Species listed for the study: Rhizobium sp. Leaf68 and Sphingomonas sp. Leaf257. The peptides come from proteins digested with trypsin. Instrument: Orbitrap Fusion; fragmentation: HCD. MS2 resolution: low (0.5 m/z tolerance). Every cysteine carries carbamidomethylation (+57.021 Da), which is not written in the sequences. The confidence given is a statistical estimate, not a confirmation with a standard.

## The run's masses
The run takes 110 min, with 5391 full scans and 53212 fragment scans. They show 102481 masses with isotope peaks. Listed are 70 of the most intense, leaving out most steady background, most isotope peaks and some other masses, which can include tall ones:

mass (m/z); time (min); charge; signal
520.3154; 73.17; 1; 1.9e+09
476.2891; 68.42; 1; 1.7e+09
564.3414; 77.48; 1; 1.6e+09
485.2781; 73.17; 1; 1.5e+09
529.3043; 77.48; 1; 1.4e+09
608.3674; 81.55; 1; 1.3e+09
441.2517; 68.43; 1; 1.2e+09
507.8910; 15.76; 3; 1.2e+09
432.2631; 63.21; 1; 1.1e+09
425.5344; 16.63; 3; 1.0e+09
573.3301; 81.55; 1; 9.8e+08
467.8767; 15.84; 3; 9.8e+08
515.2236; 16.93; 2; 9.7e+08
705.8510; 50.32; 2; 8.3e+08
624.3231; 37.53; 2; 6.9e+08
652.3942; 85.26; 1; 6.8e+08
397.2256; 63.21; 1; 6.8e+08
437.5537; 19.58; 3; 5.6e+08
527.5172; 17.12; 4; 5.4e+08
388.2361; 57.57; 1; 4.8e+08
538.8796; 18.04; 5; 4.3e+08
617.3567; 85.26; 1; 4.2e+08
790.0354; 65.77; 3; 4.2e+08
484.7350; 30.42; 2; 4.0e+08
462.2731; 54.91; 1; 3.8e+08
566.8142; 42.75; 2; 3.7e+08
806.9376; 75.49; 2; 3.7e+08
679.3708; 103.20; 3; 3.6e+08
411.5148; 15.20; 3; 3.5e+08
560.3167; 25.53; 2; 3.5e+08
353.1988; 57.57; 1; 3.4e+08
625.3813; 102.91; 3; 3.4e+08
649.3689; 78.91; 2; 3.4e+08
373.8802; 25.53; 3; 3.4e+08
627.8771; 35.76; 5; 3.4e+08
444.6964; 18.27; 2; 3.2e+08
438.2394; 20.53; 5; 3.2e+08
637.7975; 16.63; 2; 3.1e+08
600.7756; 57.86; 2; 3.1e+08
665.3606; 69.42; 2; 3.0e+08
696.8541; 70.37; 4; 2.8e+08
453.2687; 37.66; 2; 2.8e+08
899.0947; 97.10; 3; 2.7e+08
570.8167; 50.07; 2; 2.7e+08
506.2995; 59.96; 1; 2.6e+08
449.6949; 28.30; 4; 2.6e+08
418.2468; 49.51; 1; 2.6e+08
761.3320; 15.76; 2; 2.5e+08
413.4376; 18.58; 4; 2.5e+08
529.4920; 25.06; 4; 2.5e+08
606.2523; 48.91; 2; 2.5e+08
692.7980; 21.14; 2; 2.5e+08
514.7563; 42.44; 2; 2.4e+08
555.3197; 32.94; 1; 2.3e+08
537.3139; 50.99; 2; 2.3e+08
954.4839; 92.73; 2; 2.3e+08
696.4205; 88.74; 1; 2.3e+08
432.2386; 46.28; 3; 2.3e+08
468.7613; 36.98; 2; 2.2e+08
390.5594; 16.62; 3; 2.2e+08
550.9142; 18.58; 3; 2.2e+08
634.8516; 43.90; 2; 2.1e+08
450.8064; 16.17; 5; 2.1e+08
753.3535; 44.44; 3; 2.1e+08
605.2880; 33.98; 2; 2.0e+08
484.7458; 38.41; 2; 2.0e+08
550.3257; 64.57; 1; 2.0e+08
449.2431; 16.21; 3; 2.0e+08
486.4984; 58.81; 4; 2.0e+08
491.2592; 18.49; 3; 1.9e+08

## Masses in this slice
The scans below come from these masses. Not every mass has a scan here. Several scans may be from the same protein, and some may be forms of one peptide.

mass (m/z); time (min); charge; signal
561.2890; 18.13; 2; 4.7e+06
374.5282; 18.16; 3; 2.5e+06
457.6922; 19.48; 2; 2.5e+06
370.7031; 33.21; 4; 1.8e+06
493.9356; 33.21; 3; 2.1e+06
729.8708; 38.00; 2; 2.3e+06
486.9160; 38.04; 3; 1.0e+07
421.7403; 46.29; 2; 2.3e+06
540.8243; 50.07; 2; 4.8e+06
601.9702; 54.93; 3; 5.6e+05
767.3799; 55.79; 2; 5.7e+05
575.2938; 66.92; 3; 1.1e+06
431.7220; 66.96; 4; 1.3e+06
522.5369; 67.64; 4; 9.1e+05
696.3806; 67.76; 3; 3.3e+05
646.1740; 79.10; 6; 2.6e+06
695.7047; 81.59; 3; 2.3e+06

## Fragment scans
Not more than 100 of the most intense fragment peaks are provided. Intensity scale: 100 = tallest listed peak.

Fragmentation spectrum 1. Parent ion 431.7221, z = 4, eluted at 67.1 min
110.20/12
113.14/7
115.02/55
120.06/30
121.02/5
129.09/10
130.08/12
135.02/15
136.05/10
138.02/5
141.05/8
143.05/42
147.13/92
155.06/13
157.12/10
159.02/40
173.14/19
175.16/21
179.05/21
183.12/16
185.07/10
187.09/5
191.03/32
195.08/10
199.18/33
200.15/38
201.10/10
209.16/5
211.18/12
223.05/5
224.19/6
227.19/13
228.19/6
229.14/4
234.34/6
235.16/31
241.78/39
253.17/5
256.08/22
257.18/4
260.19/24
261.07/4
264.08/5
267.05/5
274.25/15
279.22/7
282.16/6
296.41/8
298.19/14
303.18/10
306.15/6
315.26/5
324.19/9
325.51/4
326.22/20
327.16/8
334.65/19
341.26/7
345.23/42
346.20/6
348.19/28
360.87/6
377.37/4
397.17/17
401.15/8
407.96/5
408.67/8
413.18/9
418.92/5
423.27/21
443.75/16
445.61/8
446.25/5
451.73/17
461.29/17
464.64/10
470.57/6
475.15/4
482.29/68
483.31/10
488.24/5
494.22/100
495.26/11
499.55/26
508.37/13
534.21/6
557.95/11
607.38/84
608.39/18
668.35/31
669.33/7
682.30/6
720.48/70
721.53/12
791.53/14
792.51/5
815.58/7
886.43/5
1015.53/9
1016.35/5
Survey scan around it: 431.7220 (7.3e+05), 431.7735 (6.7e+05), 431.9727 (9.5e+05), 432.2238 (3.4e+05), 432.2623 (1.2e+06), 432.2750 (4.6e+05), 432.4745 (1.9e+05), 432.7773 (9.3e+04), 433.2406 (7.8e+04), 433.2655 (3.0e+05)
Ions assigned:
* 110.20 = H immonium
* 120.06 = F immonium
* 157.12 = y1-H2O
* 159.02 = W immonium
* 173.14 = y3++
* 175.16 = y1
* 200.15 = a2
* 211.18 = b2-NH3
* 241.78 = y4++
* 274.25 = y2
* 298.19 = b3-NH3
* 315.26 = b3
* 334.65 = y5++
* 345.23 = y3
* 443.75 = y7++
* 451.73 = y11+++
* 482.29 = y4
* 483.31 = y4 M+1
* 508.37 = y8++
* 557.95 = y9++
* 668.35 = y5
* 669.33 = y5 M+1
* 815.58 = y6
* 886.43 = y7
* 1015.53 = y8
* 1016.35 = y8 M+1
Best candidate: NLSGHTVEAFWHAVR - 99%
Protein: Homocysteine S-methyltransferase family protein (N4G62_14905, A0ABU5LUC7, Sphingomonas sanguinis)

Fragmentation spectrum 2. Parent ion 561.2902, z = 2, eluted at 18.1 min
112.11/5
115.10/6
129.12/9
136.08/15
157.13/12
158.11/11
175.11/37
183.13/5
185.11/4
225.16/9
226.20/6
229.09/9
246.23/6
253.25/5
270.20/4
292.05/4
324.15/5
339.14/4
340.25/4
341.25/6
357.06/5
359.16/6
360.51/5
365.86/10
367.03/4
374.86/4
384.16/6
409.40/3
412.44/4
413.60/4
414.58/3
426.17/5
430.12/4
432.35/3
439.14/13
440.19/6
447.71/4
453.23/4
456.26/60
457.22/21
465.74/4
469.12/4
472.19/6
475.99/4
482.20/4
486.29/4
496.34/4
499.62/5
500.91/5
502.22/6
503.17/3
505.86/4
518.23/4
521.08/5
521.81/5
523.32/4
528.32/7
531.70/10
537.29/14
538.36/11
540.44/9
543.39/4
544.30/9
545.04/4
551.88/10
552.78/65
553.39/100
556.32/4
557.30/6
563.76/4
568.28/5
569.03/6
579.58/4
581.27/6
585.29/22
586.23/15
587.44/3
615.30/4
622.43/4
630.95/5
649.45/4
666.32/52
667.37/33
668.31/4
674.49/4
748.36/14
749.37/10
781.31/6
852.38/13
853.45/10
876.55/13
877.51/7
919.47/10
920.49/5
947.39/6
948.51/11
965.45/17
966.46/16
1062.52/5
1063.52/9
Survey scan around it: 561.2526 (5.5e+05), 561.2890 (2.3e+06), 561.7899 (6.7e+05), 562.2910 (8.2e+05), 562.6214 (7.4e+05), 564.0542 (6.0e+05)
Ions assigned:
* 129.12 = a1
* 136.08 = Y immonium
* 157.13 = y1-H2O
* 175.11 = y1
* 229.09 = y2-NH3
* 246.23 = y2
* 253.25 = b2-NH3
* 270.20 = b2
* 324.15 = b3-NH3
* 341.25 = b3
* 456.26 = b4
* 457.22 = b4 M+1
* 537.29 = y4
* 557.30 = a5
* 568.28 = b5-NH3
* 585.29 = b5
* 666.32 = y5
* 748.36 = b6
* 781.31 = y6
* 852.38 = y7
* 876.55 = b7
* 877.51 = b7 M+1
* 919.47 = a8
* 948.51 = y8-NH3
* 965.45 = y8
Best candidate: RLADEYQAR - 99%
Protein: Homocysteine S-methyltransferase family protein (N4G62_14905, A0ABU5LUC7, Sphingomonas sanguinis)

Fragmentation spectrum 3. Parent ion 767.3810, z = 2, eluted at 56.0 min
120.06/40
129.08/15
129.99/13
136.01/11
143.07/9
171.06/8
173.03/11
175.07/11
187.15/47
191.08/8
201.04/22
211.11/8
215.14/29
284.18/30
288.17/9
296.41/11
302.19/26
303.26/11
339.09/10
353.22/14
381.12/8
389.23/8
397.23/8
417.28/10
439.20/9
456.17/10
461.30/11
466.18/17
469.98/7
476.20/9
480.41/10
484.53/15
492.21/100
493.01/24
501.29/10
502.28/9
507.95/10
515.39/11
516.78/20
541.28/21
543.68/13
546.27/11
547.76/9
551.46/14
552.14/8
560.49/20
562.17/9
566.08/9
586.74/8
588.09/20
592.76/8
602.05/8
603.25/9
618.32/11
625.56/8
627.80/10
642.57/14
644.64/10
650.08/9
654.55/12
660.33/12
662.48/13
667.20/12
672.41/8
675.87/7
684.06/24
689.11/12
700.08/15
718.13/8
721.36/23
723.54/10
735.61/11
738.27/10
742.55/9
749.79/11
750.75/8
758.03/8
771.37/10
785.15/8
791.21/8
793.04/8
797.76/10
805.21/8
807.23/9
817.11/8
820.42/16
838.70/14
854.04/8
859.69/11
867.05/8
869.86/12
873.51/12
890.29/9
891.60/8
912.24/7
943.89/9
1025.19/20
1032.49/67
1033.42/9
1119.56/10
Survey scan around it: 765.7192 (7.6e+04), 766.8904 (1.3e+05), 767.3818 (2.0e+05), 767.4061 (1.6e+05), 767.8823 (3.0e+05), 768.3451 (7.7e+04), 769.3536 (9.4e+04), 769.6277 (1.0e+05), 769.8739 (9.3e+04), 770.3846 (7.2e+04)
Ions assigned:
* 136.01 = Y immonium
* 175.07 = y1
* 187.15 = a2
* 215.14 = b2
* 284.18 = b3-H2O
* 302.19 = b3
* 397.23 = b4-H2O
* 492.21 = y4
* 493.01 = y4 M+1
* 502.28 = b5
* 516.78 = y9++
* 560.49 = y10++
* 660.33 = y12++
* 721.36 = y6
* 820.42 = y7
* 1032.49 = y9
* 1033.42 = y9 M+1
* 1119.56 = y10
Best candidate: TLSLSPDVNDPGYR - 95%
Protein: Homocysteine S-methyltransferase family protein (N4G62_14905, A0ABU5LUC7, Sphingomonas sanguinis)

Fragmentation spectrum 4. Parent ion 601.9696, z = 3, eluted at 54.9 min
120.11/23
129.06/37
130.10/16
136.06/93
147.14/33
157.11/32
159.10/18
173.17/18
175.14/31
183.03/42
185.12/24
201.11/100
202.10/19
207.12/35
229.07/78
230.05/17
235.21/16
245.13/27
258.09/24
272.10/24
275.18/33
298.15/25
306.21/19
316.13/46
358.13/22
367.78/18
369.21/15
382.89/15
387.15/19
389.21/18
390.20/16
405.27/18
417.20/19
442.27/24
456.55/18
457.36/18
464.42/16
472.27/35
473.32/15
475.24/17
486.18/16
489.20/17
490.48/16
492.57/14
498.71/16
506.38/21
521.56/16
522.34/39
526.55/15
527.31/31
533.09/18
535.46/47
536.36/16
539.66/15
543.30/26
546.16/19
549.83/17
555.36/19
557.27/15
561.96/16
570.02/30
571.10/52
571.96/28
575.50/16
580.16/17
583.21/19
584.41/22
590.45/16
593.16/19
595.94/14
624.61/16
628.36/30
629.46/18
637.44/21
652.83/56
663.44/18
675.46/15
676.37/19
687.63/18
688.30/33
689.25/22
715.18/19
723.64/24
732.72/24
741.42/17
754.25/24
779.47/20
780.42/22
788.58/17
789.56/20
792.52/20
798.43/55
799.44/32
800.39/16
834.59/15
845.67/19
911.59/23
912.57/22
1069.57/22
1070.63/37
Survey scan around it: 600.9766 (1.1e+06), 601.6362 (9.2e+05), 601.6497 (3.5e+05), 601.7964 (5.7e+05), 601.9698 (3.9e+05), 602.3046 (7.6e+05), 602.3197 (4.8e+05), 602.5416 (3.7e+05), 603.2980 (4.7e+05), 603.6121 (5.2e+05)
Ions assigned:
* 129.06 = y1-H2O
* 136.06 = Y immonium
* 147.14 = y1
* 201.11 = a2
* 229.07 = b2
* 275.18 = y2
* 358.13 = b3
* 390.20 = y3
* 456.55 = y8++
* 527.31 = y4
* 535.46 = y10++
* 571.10 = y11++
* 628.36 = y5
* 652.83 = y12++
* 688.30 = y13++
* 723.64 = y14++
* 741.42 = y6
* 780.42 = y7-H2O
* 798.43 = y7
* 799.44 = y7 M+1
* 845.67 = y16++
* 911.59 = y8
* 1069.57 = y10
Best candidate: LDEAAYAGTLGLTHDQK as its M+1 isotope - 99%
Protein: Homocysteine S-methyltransferase family protein (N4G62_14905, A0ABU5LUC7, Sphingomonas sanguinis)

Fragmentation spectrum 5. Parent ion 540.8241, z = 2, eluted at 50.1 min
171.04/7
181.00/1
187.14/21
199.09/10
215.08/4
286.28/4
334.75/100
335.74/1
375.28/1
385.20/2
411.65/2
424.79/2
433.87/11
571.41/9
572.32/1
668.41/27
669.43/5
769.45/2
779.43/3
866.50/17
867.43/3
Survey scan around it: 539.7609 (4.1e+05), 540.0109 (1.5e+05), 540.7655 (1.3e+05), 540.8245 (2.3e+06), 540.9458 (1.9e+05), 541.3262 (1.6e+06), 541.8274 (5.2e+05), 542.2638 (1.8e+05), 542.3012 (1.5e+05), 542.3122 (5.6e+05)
Ions assigned:
* 187.14 = a2
* 215.08 = b2
* 286.28 = y5++
* 334.75 = y6++
* 375.28 = y3
* 433.87 = y8++
* 571.41 = y5
* 572.32 = y5 M+1
* 668.41 = y6
* 669.43 = y6 M+1
* 769.45 = y7
* 866.50 = y8
* 867.43 = y8 M+1
Best candidate: TIPTPPVVTR - 95%
Protein: Homocysteine S-methyltransferase family protein (N4G62_14905, A0ABU5LUC7, Sphingomonas sanguinis)

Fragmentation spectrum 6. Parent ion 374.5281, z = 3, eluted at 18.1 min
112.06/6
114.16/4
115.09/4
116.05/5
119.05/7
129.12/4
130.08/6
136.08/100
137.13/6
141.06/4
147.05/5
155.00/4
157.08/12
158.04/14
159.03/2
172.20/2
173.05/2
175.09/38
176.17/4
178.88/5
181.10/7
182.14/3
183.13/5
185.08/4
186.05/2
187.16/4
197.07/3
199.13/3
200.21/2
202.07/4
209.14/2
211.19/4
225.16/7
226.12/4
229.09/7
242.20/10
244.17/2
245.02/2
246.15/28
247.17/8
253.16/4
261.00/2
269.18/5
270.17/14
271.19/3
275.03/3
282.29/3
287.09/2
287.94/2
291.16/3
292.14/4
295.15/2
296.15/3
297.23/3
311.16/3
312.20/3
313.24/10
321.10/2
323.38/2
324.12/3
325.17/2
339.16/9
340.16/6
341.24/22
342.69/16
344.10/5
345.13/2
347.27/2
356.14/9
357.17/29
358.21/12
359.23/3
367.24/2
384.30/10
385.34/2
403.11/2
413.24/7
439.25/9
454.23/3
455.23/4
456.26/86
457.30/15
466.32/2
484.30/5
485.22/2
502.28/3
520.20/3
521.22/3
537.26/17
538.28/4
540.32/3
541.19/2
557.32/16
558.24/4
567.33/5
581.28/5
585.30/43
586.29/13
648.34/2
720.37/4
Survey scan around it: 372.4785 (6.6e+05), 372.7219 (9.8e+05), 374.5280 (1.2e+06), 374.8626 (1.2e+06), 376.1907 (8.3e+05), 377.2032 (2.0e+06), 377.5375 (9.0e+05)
The same neutral mass as scan 2, at another charge and at about the same time. The peaks in common include scan 2's b2, b3, b4, b5, y1, y2 and y4.
Ions assigned:
* 129.12 = a1
* 136.08 = Y immonium
* 157.08 = y1-H2O
* 158.04 = y1-NH3
* 175.09 = y1
* 242.20 = a2
* 246.15 = y2
* 270.17 = b2
* 313.24 = a3
* 341.24 = b3
* 356.14 = y3-H2O
* 357.17 = y3-NH3
* 456.26 = b4
* 457.30 = b4 M+1
* 537.26 = y4
* 538.28 = y4 M+1
* 585.30 = b5
* 586.29 = b5 M+1
Best candidate: RLADEYQAR - 99%
Protein: Homocysteine S-methyltransferase family protein (N4G62_14905, A0ABU5LUC7, Sphingomonas sanguinis)

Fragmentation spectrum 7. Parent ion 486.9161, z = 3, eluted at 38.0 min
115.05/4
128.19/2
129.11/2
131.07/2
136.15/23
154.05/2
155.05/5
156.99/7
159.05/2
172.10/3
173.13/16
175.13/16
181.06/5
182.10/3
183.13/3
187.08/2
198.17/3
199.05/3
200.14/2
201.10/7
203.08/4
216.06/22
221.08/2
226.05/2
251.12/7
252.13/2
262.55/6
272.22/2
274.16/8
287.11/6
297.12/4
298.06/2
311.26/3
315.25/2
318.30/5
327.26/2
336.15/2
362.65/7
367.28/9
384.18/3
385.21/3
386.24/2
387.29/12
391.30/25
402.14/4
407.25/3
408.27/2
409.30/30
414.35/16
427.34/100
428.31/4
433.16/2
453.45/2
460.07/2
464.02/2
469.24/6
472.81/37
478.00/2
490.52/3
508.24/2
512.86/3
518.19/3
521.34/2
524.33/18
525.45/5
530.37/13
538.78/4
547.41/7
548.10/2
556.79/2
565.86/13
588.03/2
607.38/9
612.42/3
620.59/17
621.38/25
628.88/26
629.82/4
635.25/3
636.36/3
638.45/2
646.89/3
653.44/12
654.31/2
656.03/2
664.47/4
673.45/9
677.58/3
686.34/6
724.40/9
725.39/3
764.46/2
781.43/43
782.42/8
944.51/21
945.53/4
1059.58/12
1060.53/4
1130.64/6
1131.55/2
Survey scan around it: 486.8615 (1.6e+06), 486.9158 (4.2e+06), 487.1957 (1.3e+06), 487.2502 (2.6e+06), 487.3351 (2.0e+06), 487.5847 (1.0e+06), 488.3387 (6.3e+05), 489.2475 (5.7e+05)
Ions assigned:
* 136.15 = Y immonium
* 173.13 = a2
* 175.13 = y1
* 201.10 = b2
* 274.16 = y2
* 311.26 = b3-H2O
* 387.29 = y3
* 391.30 = y7++
* 472.81 = y8++
* 524.33 = y4
* 525.45 = y4 M+1
* 530.37 = y9++
* 565.86 = y10++
* 653.44 = y5
* 654.31 = y5 M+1
* 673.45 = y12++
* 724.40 = y6
* 725.39 = y6 M+1
* 781.43 = y7
* 782.42 = y7 M+1
* 944.51 = y8
* 945.53 = y8 M+1
* 1059.58 = y9
* 1060.53 = y9 M+1
* 1130.64 = y10
* 1131.55 = y10 M+1
Best candidate: ISQADYGAEHLVR - 99%
Protein: Homocysteine S-methyltransferase family protein (N4G62_14905, A0ABU5LUC7, Sphingomonas sanguinis)

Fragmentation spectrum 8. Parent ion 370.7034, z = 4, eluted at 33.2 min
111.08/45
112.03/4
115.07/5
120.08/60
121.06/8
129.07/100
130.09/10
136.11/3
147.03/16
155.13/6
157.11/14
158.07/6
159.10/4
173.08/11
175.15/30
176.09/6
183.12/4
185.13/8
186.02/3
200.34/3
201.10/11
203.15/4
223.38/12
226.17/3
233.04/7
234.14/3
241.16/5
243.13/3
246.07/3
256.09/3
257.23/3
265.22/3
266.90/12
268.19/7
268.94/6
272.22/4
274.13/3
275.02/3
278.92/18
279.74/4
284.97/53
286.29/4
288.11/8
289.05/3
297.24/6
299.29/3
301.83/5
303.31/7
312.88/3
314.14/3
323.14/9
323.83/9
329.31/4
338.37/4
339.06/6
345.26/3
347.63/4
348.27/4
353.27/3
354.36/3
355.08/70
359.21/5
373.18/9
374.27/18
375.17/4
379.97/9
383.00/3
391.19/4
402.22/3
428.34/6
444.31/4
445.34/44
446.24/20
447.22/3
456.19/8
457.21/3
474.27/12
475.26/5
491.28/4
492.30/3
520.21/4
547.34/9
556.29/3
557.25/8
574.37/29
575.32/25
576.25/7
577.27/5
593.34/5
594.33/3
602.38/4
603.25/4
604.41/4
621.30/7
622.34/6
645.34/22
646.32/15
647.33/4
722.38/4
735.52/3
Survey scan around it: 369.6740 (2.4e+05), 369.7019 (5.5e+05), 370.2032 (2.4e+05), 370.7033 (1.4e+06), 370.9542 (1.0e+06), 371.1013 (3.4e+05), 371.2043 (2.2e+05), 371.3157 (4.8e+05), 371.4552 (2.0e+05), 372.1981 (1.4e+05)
Ions assigned:
* 120.08 = F immonium
* 157.11 = y1-H2O
* 175.15 = y1
* 185.13 = b2-H2O
* 203.15 = b2
* 223.38 = y4++
* 288.11 = b5++ or y5++
* 303.31 = y2
* 323.14 = y6++
* 359.21 = b3
* 374.27 = y3
* 375.17 = y3 M+1
* 379.97 = y7++
* 445.34 = y4
* 474.27 = b4
* 547.34 = a5
* 574.37 = y5
* 645.34 = y6
* 722.38 = b6
Best candidate: TTRDTFLAEAAKR - 99%
Protein: Homocysteine S-methyltransferase family protein (N4G62_14905, A0ABU5LUC7, Sphingomonas sanguinis)

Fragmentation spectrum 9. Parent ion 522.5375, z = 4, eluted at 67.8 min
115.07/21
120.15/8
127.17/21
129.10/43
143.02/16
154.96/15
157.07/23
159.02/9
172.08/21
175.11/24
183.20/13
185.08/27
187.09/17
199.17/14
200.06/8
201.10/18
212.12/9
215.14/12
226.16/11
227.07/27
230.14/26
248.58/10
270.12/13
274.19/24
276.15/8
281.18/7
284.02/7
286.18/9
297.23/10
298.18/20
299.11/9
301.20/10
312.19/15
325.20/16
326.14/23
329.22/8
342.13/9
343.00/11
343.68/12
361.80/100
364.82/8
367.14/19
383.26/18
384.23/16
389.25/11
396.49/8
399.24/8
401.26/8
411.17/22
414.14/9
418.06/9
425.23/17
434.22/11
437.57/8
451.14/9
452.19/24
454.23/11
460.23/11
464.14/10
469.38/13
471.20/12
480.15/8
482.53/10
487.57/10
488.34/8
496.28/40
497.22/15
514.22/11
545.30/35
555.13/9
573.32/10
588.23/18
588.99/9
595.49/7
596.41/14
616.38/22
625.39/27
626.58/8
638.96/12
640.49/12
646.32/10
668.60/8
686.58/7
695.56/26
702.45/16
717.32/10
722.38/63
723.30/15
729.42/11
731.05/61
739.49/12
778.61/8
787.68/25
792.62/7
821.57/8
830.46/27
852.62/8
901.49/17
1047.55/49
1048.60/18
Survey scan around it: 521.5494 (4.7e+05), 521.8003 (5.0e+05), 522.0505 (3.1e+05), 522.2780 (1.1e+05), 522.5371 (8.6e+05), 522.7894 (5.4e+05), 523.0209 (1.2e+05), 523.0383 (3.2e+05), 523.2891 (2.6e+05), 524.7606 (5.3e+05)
Ions assigned:
* 157.07 = y1-H2O or y2++
* 172.08 = b2
* 175.11 = y1
* 286.18 = b3
* 312.19 = y2
* 361.80 = y6++
* 401.26 = b4
* 425.23 = y3
* 496.28 = y4
* 514.22 = b5
* 588.23 = y10++
* 625.39 = y5
* 626.58 = y5 M+1
* 638.96 = y11++
* 686.58 = y12-H2O++
* 695.56 = y12++
* 722.38 = y6
* 723.30 = y6 M+1
* 731.05 = y13++
* 778.61 = y14-H2O++
* 787.68 = y14++ or b15-H2O++
* 821.57 = y7
* 901.49 = y16++
* 1047.55 = y9
* 1048.60 = y9 M+1
Best candidate: GNNDILALTKPEVPEAIHR - 99%
Protein: Homocysteine S-methyltransferase family protein (N4G62_14905, A0ABU5LUC7, Sphingomonas sanguinis)

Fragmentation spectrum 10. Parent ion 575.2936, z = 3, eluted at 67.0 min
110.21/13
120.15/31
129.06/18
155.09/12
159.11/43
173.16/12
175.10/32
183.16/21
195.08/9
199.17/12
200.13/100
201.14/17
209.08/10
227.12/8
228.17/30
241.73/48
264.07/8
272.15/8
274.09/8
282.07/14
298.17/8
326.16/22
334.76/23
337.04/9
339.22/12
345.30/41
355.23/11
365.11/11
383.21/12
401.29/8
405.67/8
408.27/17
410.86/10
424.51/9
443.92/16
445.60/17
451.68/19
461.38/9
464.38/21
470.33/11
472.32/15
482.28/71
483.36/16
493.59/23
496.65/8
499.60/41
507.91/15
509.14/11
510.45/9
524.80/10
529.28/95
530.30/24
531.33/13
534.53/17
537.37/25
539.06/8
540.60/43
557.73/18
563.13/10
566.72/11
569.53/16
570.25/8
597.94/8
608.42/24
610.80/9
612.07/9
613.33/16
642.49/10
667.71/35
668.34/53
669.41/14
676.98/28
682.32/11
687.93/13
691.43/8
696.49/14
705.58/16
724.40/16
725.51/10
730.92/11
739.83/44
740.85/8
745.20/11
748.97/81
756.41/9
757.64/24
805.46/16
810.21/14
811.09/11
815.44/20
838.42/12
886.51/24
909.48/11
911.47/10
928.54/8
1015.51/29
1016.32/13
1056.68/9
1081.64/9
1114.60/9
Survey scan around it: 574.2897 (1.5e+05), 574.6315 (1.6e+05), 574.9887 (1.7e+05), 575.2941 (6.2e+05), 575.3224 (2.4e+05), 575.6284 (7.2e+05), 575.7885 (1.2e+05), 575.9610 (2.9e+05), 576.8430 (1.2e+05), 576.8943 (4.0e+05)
The same neutral mass as scan 1, in a different charge state and at about the same time. Recurring here: that scan's y4, y4++, y5, y6, y7, y7++, y8 and y9++.
Ions assigned:
* 110.21 = H immonium
* 120.15 = F immonium
* 159.11 = W immonium
* 175.10 = y1
* 200.13 = a2
* 228.17 = b2
* 241.73 = y4++
* 274.09 = y2
* 298.17 = b3-NH3
* 345.30 = y3
* 355.23 = b7++ or b4-NH3
* 443.92 = y7++
* 482.28 = y4
* 483.36 = y4 M+1
* 499.60 = y13+++
* 557.73 = y9++
* 569.53 = precursor-H2O+++
* 608.42 = y10++
* 668.34 = y5
* 669.41 = y5 M+1
* 676.98 = y11++
* 691.43 = b7-H2O
* 705.58 = y12++
* 748.97 = y13++
* 805.46 = y14++
* 815.44 = y6
* 838.42 = b8
* 886.51 = y7
* 909.48 = b9
* 1015.51 = y8
* 1016.32 = y8 M+1
* 1114.60 = y9
Best candidate: NLSGHTVEAFWHAVR - 99%
Protein: Homocysteine S-methyltransferase family protein (N4G62_14905, A0ABU5LUC7, Sphingomonas sanguinis)

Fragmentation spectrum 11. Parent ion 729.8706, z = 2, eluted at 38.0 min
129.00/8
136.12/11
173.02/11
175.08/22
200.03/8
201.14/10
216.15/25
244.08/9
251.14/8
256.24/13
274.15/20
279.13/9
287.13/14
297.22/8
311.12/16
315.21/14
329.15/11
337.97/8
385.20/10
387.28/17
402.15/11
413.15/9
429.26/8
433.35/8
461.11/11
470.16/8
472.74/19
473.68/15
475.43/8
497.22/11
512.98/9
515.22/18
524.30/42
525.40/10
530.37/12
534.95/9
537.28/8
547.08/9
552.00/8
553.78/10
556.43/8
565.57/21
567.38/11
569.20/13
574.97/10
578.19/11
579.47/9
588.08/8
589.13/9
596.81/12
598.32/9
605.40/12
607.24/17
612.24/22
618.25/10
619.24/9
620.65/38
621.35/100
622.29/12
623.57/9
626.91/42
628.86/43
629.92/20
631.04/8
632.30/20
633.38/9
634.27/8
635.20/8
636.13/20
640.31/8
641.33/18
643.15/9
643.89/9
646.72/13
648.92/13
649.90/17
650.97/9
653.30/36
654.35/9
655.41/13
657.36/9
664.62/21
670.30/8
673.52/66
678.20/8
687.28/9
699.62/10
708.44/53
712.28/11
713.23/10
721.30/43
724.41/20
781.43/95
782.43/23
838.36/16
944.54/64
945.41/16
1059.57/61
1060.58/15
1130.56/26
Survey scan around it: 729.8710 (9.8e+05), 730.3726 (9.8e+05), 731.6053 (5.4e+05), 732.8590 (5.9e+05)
The same neutral mass as scan 7, at another charge and at about the same time. Recurring here: that scan's y6, y7, y8, y8++, y9, y9++, y10 and y12++.
Ions assigned:
* 136.12 = Y immonium
* 175.08 = y1
* 201.14 = b2
* 274.15 = y2
* 311.12 = b3-H2O
* 329.15 = b3
* 387.28 = y3
* 472.74 = y8++
* 497.22 = b5-H2O
* 515.22 = b5
* 524.30 = y4
* 525.40 = y4 M+1
* 530.37 = y9++
* 653.30 = y5
* 654.35 = y5 M+1
* 673.52 = y12++
* 721.30 = precursor-H2O++
* 724.41 = y6
* 781.43 = y7
* 782.43 = y7 M+1
* 944.54 = y8
* 945.41 = y8 M+1
* 1059.57 = y9
* 1060.58 = y9 M+1
* 1130.56 = y10
Best candidate: ISQADYGAEHLVR - 99%
Protein: Homocysteine S-methyltransferase family protein (N4G62_14905, A0ABU5LUC7, Sphingomonas sanguinis)

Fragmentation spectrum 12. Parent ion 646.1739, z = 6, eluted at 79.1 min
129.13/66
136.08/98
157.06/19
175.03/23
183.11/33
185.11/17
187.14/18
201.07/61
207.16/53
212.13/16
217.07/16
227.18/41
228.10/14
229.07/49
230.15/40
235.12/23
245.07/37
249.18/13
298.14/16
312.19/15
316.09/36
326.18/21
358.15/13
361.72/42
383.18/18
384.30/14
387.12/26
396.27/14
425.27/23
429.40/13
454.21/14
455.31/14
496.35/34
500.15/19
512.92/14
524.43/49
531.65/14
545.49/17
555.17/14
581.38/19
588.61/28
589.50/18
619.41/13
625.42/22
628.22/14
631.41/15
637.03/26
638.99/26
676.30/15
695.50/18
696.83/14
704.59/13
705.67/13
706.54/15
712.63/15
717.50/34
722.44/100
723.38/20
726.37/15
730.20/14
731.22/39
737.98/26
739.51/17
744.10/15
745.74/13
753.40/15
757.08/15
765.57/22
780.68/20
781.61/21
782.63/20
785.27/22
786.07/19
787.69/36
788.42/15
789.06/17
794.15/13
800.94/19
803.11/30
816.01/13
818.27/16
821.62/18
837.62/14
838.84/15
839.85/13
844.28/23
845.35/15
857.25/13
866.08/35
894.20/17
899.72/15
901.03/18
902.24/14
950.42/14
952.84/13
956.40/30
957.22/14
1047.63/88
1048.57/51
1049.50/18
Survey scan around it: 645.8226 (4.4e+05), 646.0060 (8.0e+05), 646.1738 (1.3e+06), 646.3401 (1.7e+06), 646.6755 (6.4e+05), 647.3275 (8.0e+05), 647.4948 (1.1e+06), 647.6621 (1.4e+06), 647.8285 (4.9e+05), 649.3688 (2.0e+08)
Ions assigned:
* 136.08 = Y immonium
* 175.03 = y1
* 201.07 = a2
* 229.07 = b2
* 312.19 = y2
* 358.15 = b3
* 361.72 = y6++
* 425.27 = y3
* 496.35 = y4
* 500.15 = b5
* 524.43 = y9++
* 625.42 = y5
* 722.44 = y6
* 723.38 = y6 M+1
* 731.22 = y13++
* 787.69 = y14++
* 821.62 = y7
* 866.08 = y23+++ or b25+++
* 899.72 = y24+++ or b26+++
* 950.42 = y8
* 1047.63 = y9
* 1048.57 = y9 M+1
Best candidate: LDEAAYAGTLGLTHDQKGNNDILALTKPEVPEAIHR as its M+1 isotope - 98%
Protein: Homocysteine S-methyltransferase family protein (N4G62_14905, A0ABU5LUC7, Sphingomonas sanguinis)

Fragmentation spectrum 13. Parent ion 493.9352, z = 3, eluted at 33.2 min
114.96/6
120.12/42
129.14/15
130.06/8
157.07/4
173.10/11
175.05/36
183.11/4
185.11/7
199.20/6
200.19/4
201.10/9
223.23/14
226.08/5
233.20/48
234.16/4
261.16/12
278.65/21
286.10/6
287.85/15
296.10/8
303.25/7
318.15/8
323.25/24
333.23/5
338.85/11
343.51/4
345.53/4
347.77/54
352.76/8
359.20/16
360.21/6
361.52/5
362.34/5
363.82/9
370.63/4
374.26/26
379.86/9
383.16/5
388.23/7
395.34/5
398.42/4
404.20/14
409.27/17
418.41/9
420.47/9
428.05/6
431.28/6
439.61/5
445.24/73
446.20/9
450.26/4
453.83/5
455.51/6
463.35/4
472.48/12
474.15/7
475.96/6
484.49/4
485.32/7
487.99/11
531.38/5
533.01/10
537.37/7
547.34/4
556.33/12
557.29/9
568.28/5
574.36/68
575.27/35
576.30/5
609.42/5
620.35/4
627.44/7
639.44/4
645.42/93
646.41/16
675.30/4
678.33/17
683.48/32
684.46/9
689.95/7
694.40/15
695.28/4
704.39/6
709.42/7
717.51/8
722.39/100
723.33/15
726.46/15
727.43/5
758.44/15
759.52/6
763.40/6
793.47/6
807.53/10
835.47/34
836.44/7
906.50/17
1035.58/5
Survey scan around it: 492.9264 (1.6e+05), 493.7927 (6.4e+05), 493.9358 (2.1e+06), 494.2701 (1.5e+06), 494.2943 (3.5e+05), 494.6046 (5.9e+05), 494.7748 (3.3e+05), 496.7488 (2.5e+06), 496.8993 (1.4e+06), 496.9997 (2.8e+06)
Same neutral mass as scan 8, in a different charge state and at about the same time. Shared peaks include that scan's y2, y3, y4, y4++, y5, y6, y6++ and y7++.
Ions assigned:
* 120.12 = F immonium
* 175.05 = y1
* 185.11 = b2-H2O
* 223.23 = y4++
* 287.85 = y5++
* 303.25 = y2
* 323.25 = y6++
* 359.20 = b3
* 374.26 = y3
* 379.86 = y7++
* 409.27 = b7-H2O++
* 418.41 = b7++
* 445.24 = y4
* 446.20 = y4 M+1
* 474.15 = b4
* 487.99 = precursor-H2O+++
* 556.33 = y5-H2O
* 574.36 = y5
* 639.44 = y11++
* 645.42 = y6
* 646.41 = y6 M+1
* 689.95 = y12++
* 704.39 = b6-H2O
* 722.39 = b6
* 723.33 = b6 M+1
* 758.44 = y7
* 759.52 = y7 M+1
* 835.47 = b7
* 836.44 = b7 M+1
* 906.50 = b8
* 1035.58 = b9
Best candidate: TTRDTFLAEAAKR - 99%
Protein: Homocysteine S-methyltransferase family protein (N4G62_14905, A0ABU5LUC7, Sphingomonas sanguinis)

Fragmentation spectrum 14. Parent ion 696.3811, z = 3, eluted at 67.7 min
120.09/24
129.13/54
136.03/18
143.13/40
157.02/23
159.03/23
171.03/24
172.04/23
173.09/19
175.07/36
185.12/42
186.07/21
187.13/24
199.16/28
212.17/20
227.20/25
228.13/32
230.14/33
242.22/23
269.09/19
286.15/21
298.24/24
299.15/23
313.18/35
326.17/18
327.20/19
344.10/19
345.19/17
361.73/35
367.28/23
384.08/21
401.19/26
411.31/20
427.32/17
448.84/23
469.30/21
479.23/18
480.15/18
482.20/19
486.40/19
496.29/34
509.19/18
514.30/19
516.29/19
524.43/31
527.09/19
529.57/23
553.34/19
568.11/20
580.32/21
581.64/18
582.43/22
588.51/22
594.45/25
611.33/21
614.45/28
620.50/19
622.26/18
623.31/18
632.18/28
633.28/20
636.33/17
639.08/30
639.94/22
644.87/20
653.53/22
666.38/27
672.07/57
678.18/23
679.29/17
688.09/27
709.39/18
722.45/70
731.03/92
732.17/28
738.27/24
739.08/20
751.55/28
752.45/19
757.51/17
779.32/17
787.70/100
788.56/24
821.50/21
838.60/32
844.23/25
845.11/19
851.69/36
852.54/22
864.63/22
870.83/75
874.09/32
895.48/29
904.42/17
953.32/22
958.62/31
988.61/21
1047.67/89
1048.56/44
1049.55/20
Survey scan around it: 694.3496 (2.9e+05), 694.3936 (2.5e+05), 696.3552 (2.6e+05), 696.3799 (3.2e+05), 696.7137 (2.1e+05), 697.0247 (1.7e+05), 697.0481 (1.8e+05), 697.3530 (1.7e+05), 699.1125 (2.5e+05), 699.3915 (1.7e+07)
Same neutral mass as scan 9, at another charge and at about the same time. The peaks in common include scan 9's y4, y6, y6++, y7, y9, y10++, y11++ and y13++.
Ions assigned:
* 175.07 = y1
* 286.15 = b3
* 313.18 = y5++
* 361.73 = y6++
* 384.08 = b4-NH3
* 401.19 = b4
* 496.29 = y4
* 514.30 = b5
* 524.43 = y9++
* 588.51 = y10++
* 639.08 = y11++
* 722.45 = y6
* 731.03 = y13++
* 787.70 = y14++
* 821.50 = y7
* 844.23 = y15++
* 958.62 = y17++
* 1047.67 = y9
* 1048.56 = y9 M+1
Best candidate: GNNDILALTKPEVPEAIHR - 99%
Protein: Homocysteine S-methyltransferase family protein (N4G62_14905, A0ABU5LUC7, Sphingomonas sanguinis)

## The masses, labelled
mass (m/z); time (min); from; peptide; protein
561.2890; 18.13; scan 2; RLADEYQAR; Homocysteine S-methyltransferase family protein (A0ABU5LUC7)
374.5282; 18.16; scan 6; RLADEYQAR; Homocysteine S-methyltransferase family protein (A0ABU5LUC7)
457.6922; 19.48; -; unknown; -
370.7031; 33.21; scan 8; TTRDTFLAEAAKR; Homocysteine S-methyltransferase family protein (A0ABU5LUC7)
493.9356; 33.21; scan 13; TTRDTFLAEAAKR; Homocysteine S-methyltransferase family protein (A0ABU5LUC7)
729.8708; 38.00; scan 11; ISQADYGAEHLVR; Homocysteine S-methyltransferase family protein (A0ABU5LUC7)
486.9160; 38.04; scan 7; ISQADYGAEHLVR; Homocysteine S-methyltransferase family protein (A0ABU5LUC7)
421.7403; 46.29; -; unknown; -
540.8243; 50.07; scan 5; TIPTPPVVTR; Homocysteine S-methyltransferase family protein (A0ABU5LUC7)
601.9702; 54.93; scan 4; LDEAAYAGTLGLTHDQK as its M+1 isotope; Homocysteine S-methyltransferase family protein (A0ABU5LUC7)
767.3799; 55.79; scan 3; TLSLSPDVNDPGYR; Homocysteine S-methyltransferase family protein (A0ABU5LUC7)
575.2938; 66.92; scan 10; NLSGHTVEAFWHAVR; Homocysteine S-methyltransferase family protein (A0ABU5LUC7)
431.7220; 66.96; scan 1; NLSGHTVEAFWHAVR; Homocysteine S-methyltransferase family protein (A0ABU5LUC7)
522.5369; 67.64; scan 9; GNNDILALTKPEVPEAIHR; Homocysteine S-methyltransferase family protein (A0ABU5LUC7)
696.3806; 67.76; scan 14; GNNDILALTKPEVPEAIHR; Homocysteine S-methyltransferase family protein (A0ABU5LUC7)
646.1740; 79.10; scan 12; LDEAAYAGTLGLTHDQKGNNDILALTKPEVPEAIHR as its M+1 isotope; Homocysteine S-methyltransferase family protein (A0ABU5LUC7)
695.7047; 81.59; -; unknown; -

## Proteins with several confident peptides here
- Scans 1, 2, 3, 4, 5, 6, 7, 8, 9, 10, 11, 12, 13 and 14: 9 peptides of Homocysteine S-methyltransferase family protein (N4G62_14905, A0ABU5LUC7, Sphingomonas sanguinis). These scans cover residues 2-14, 31-66, 86-98, 110-118, 135-148, 218-232 and 328-337 of its 348 residues.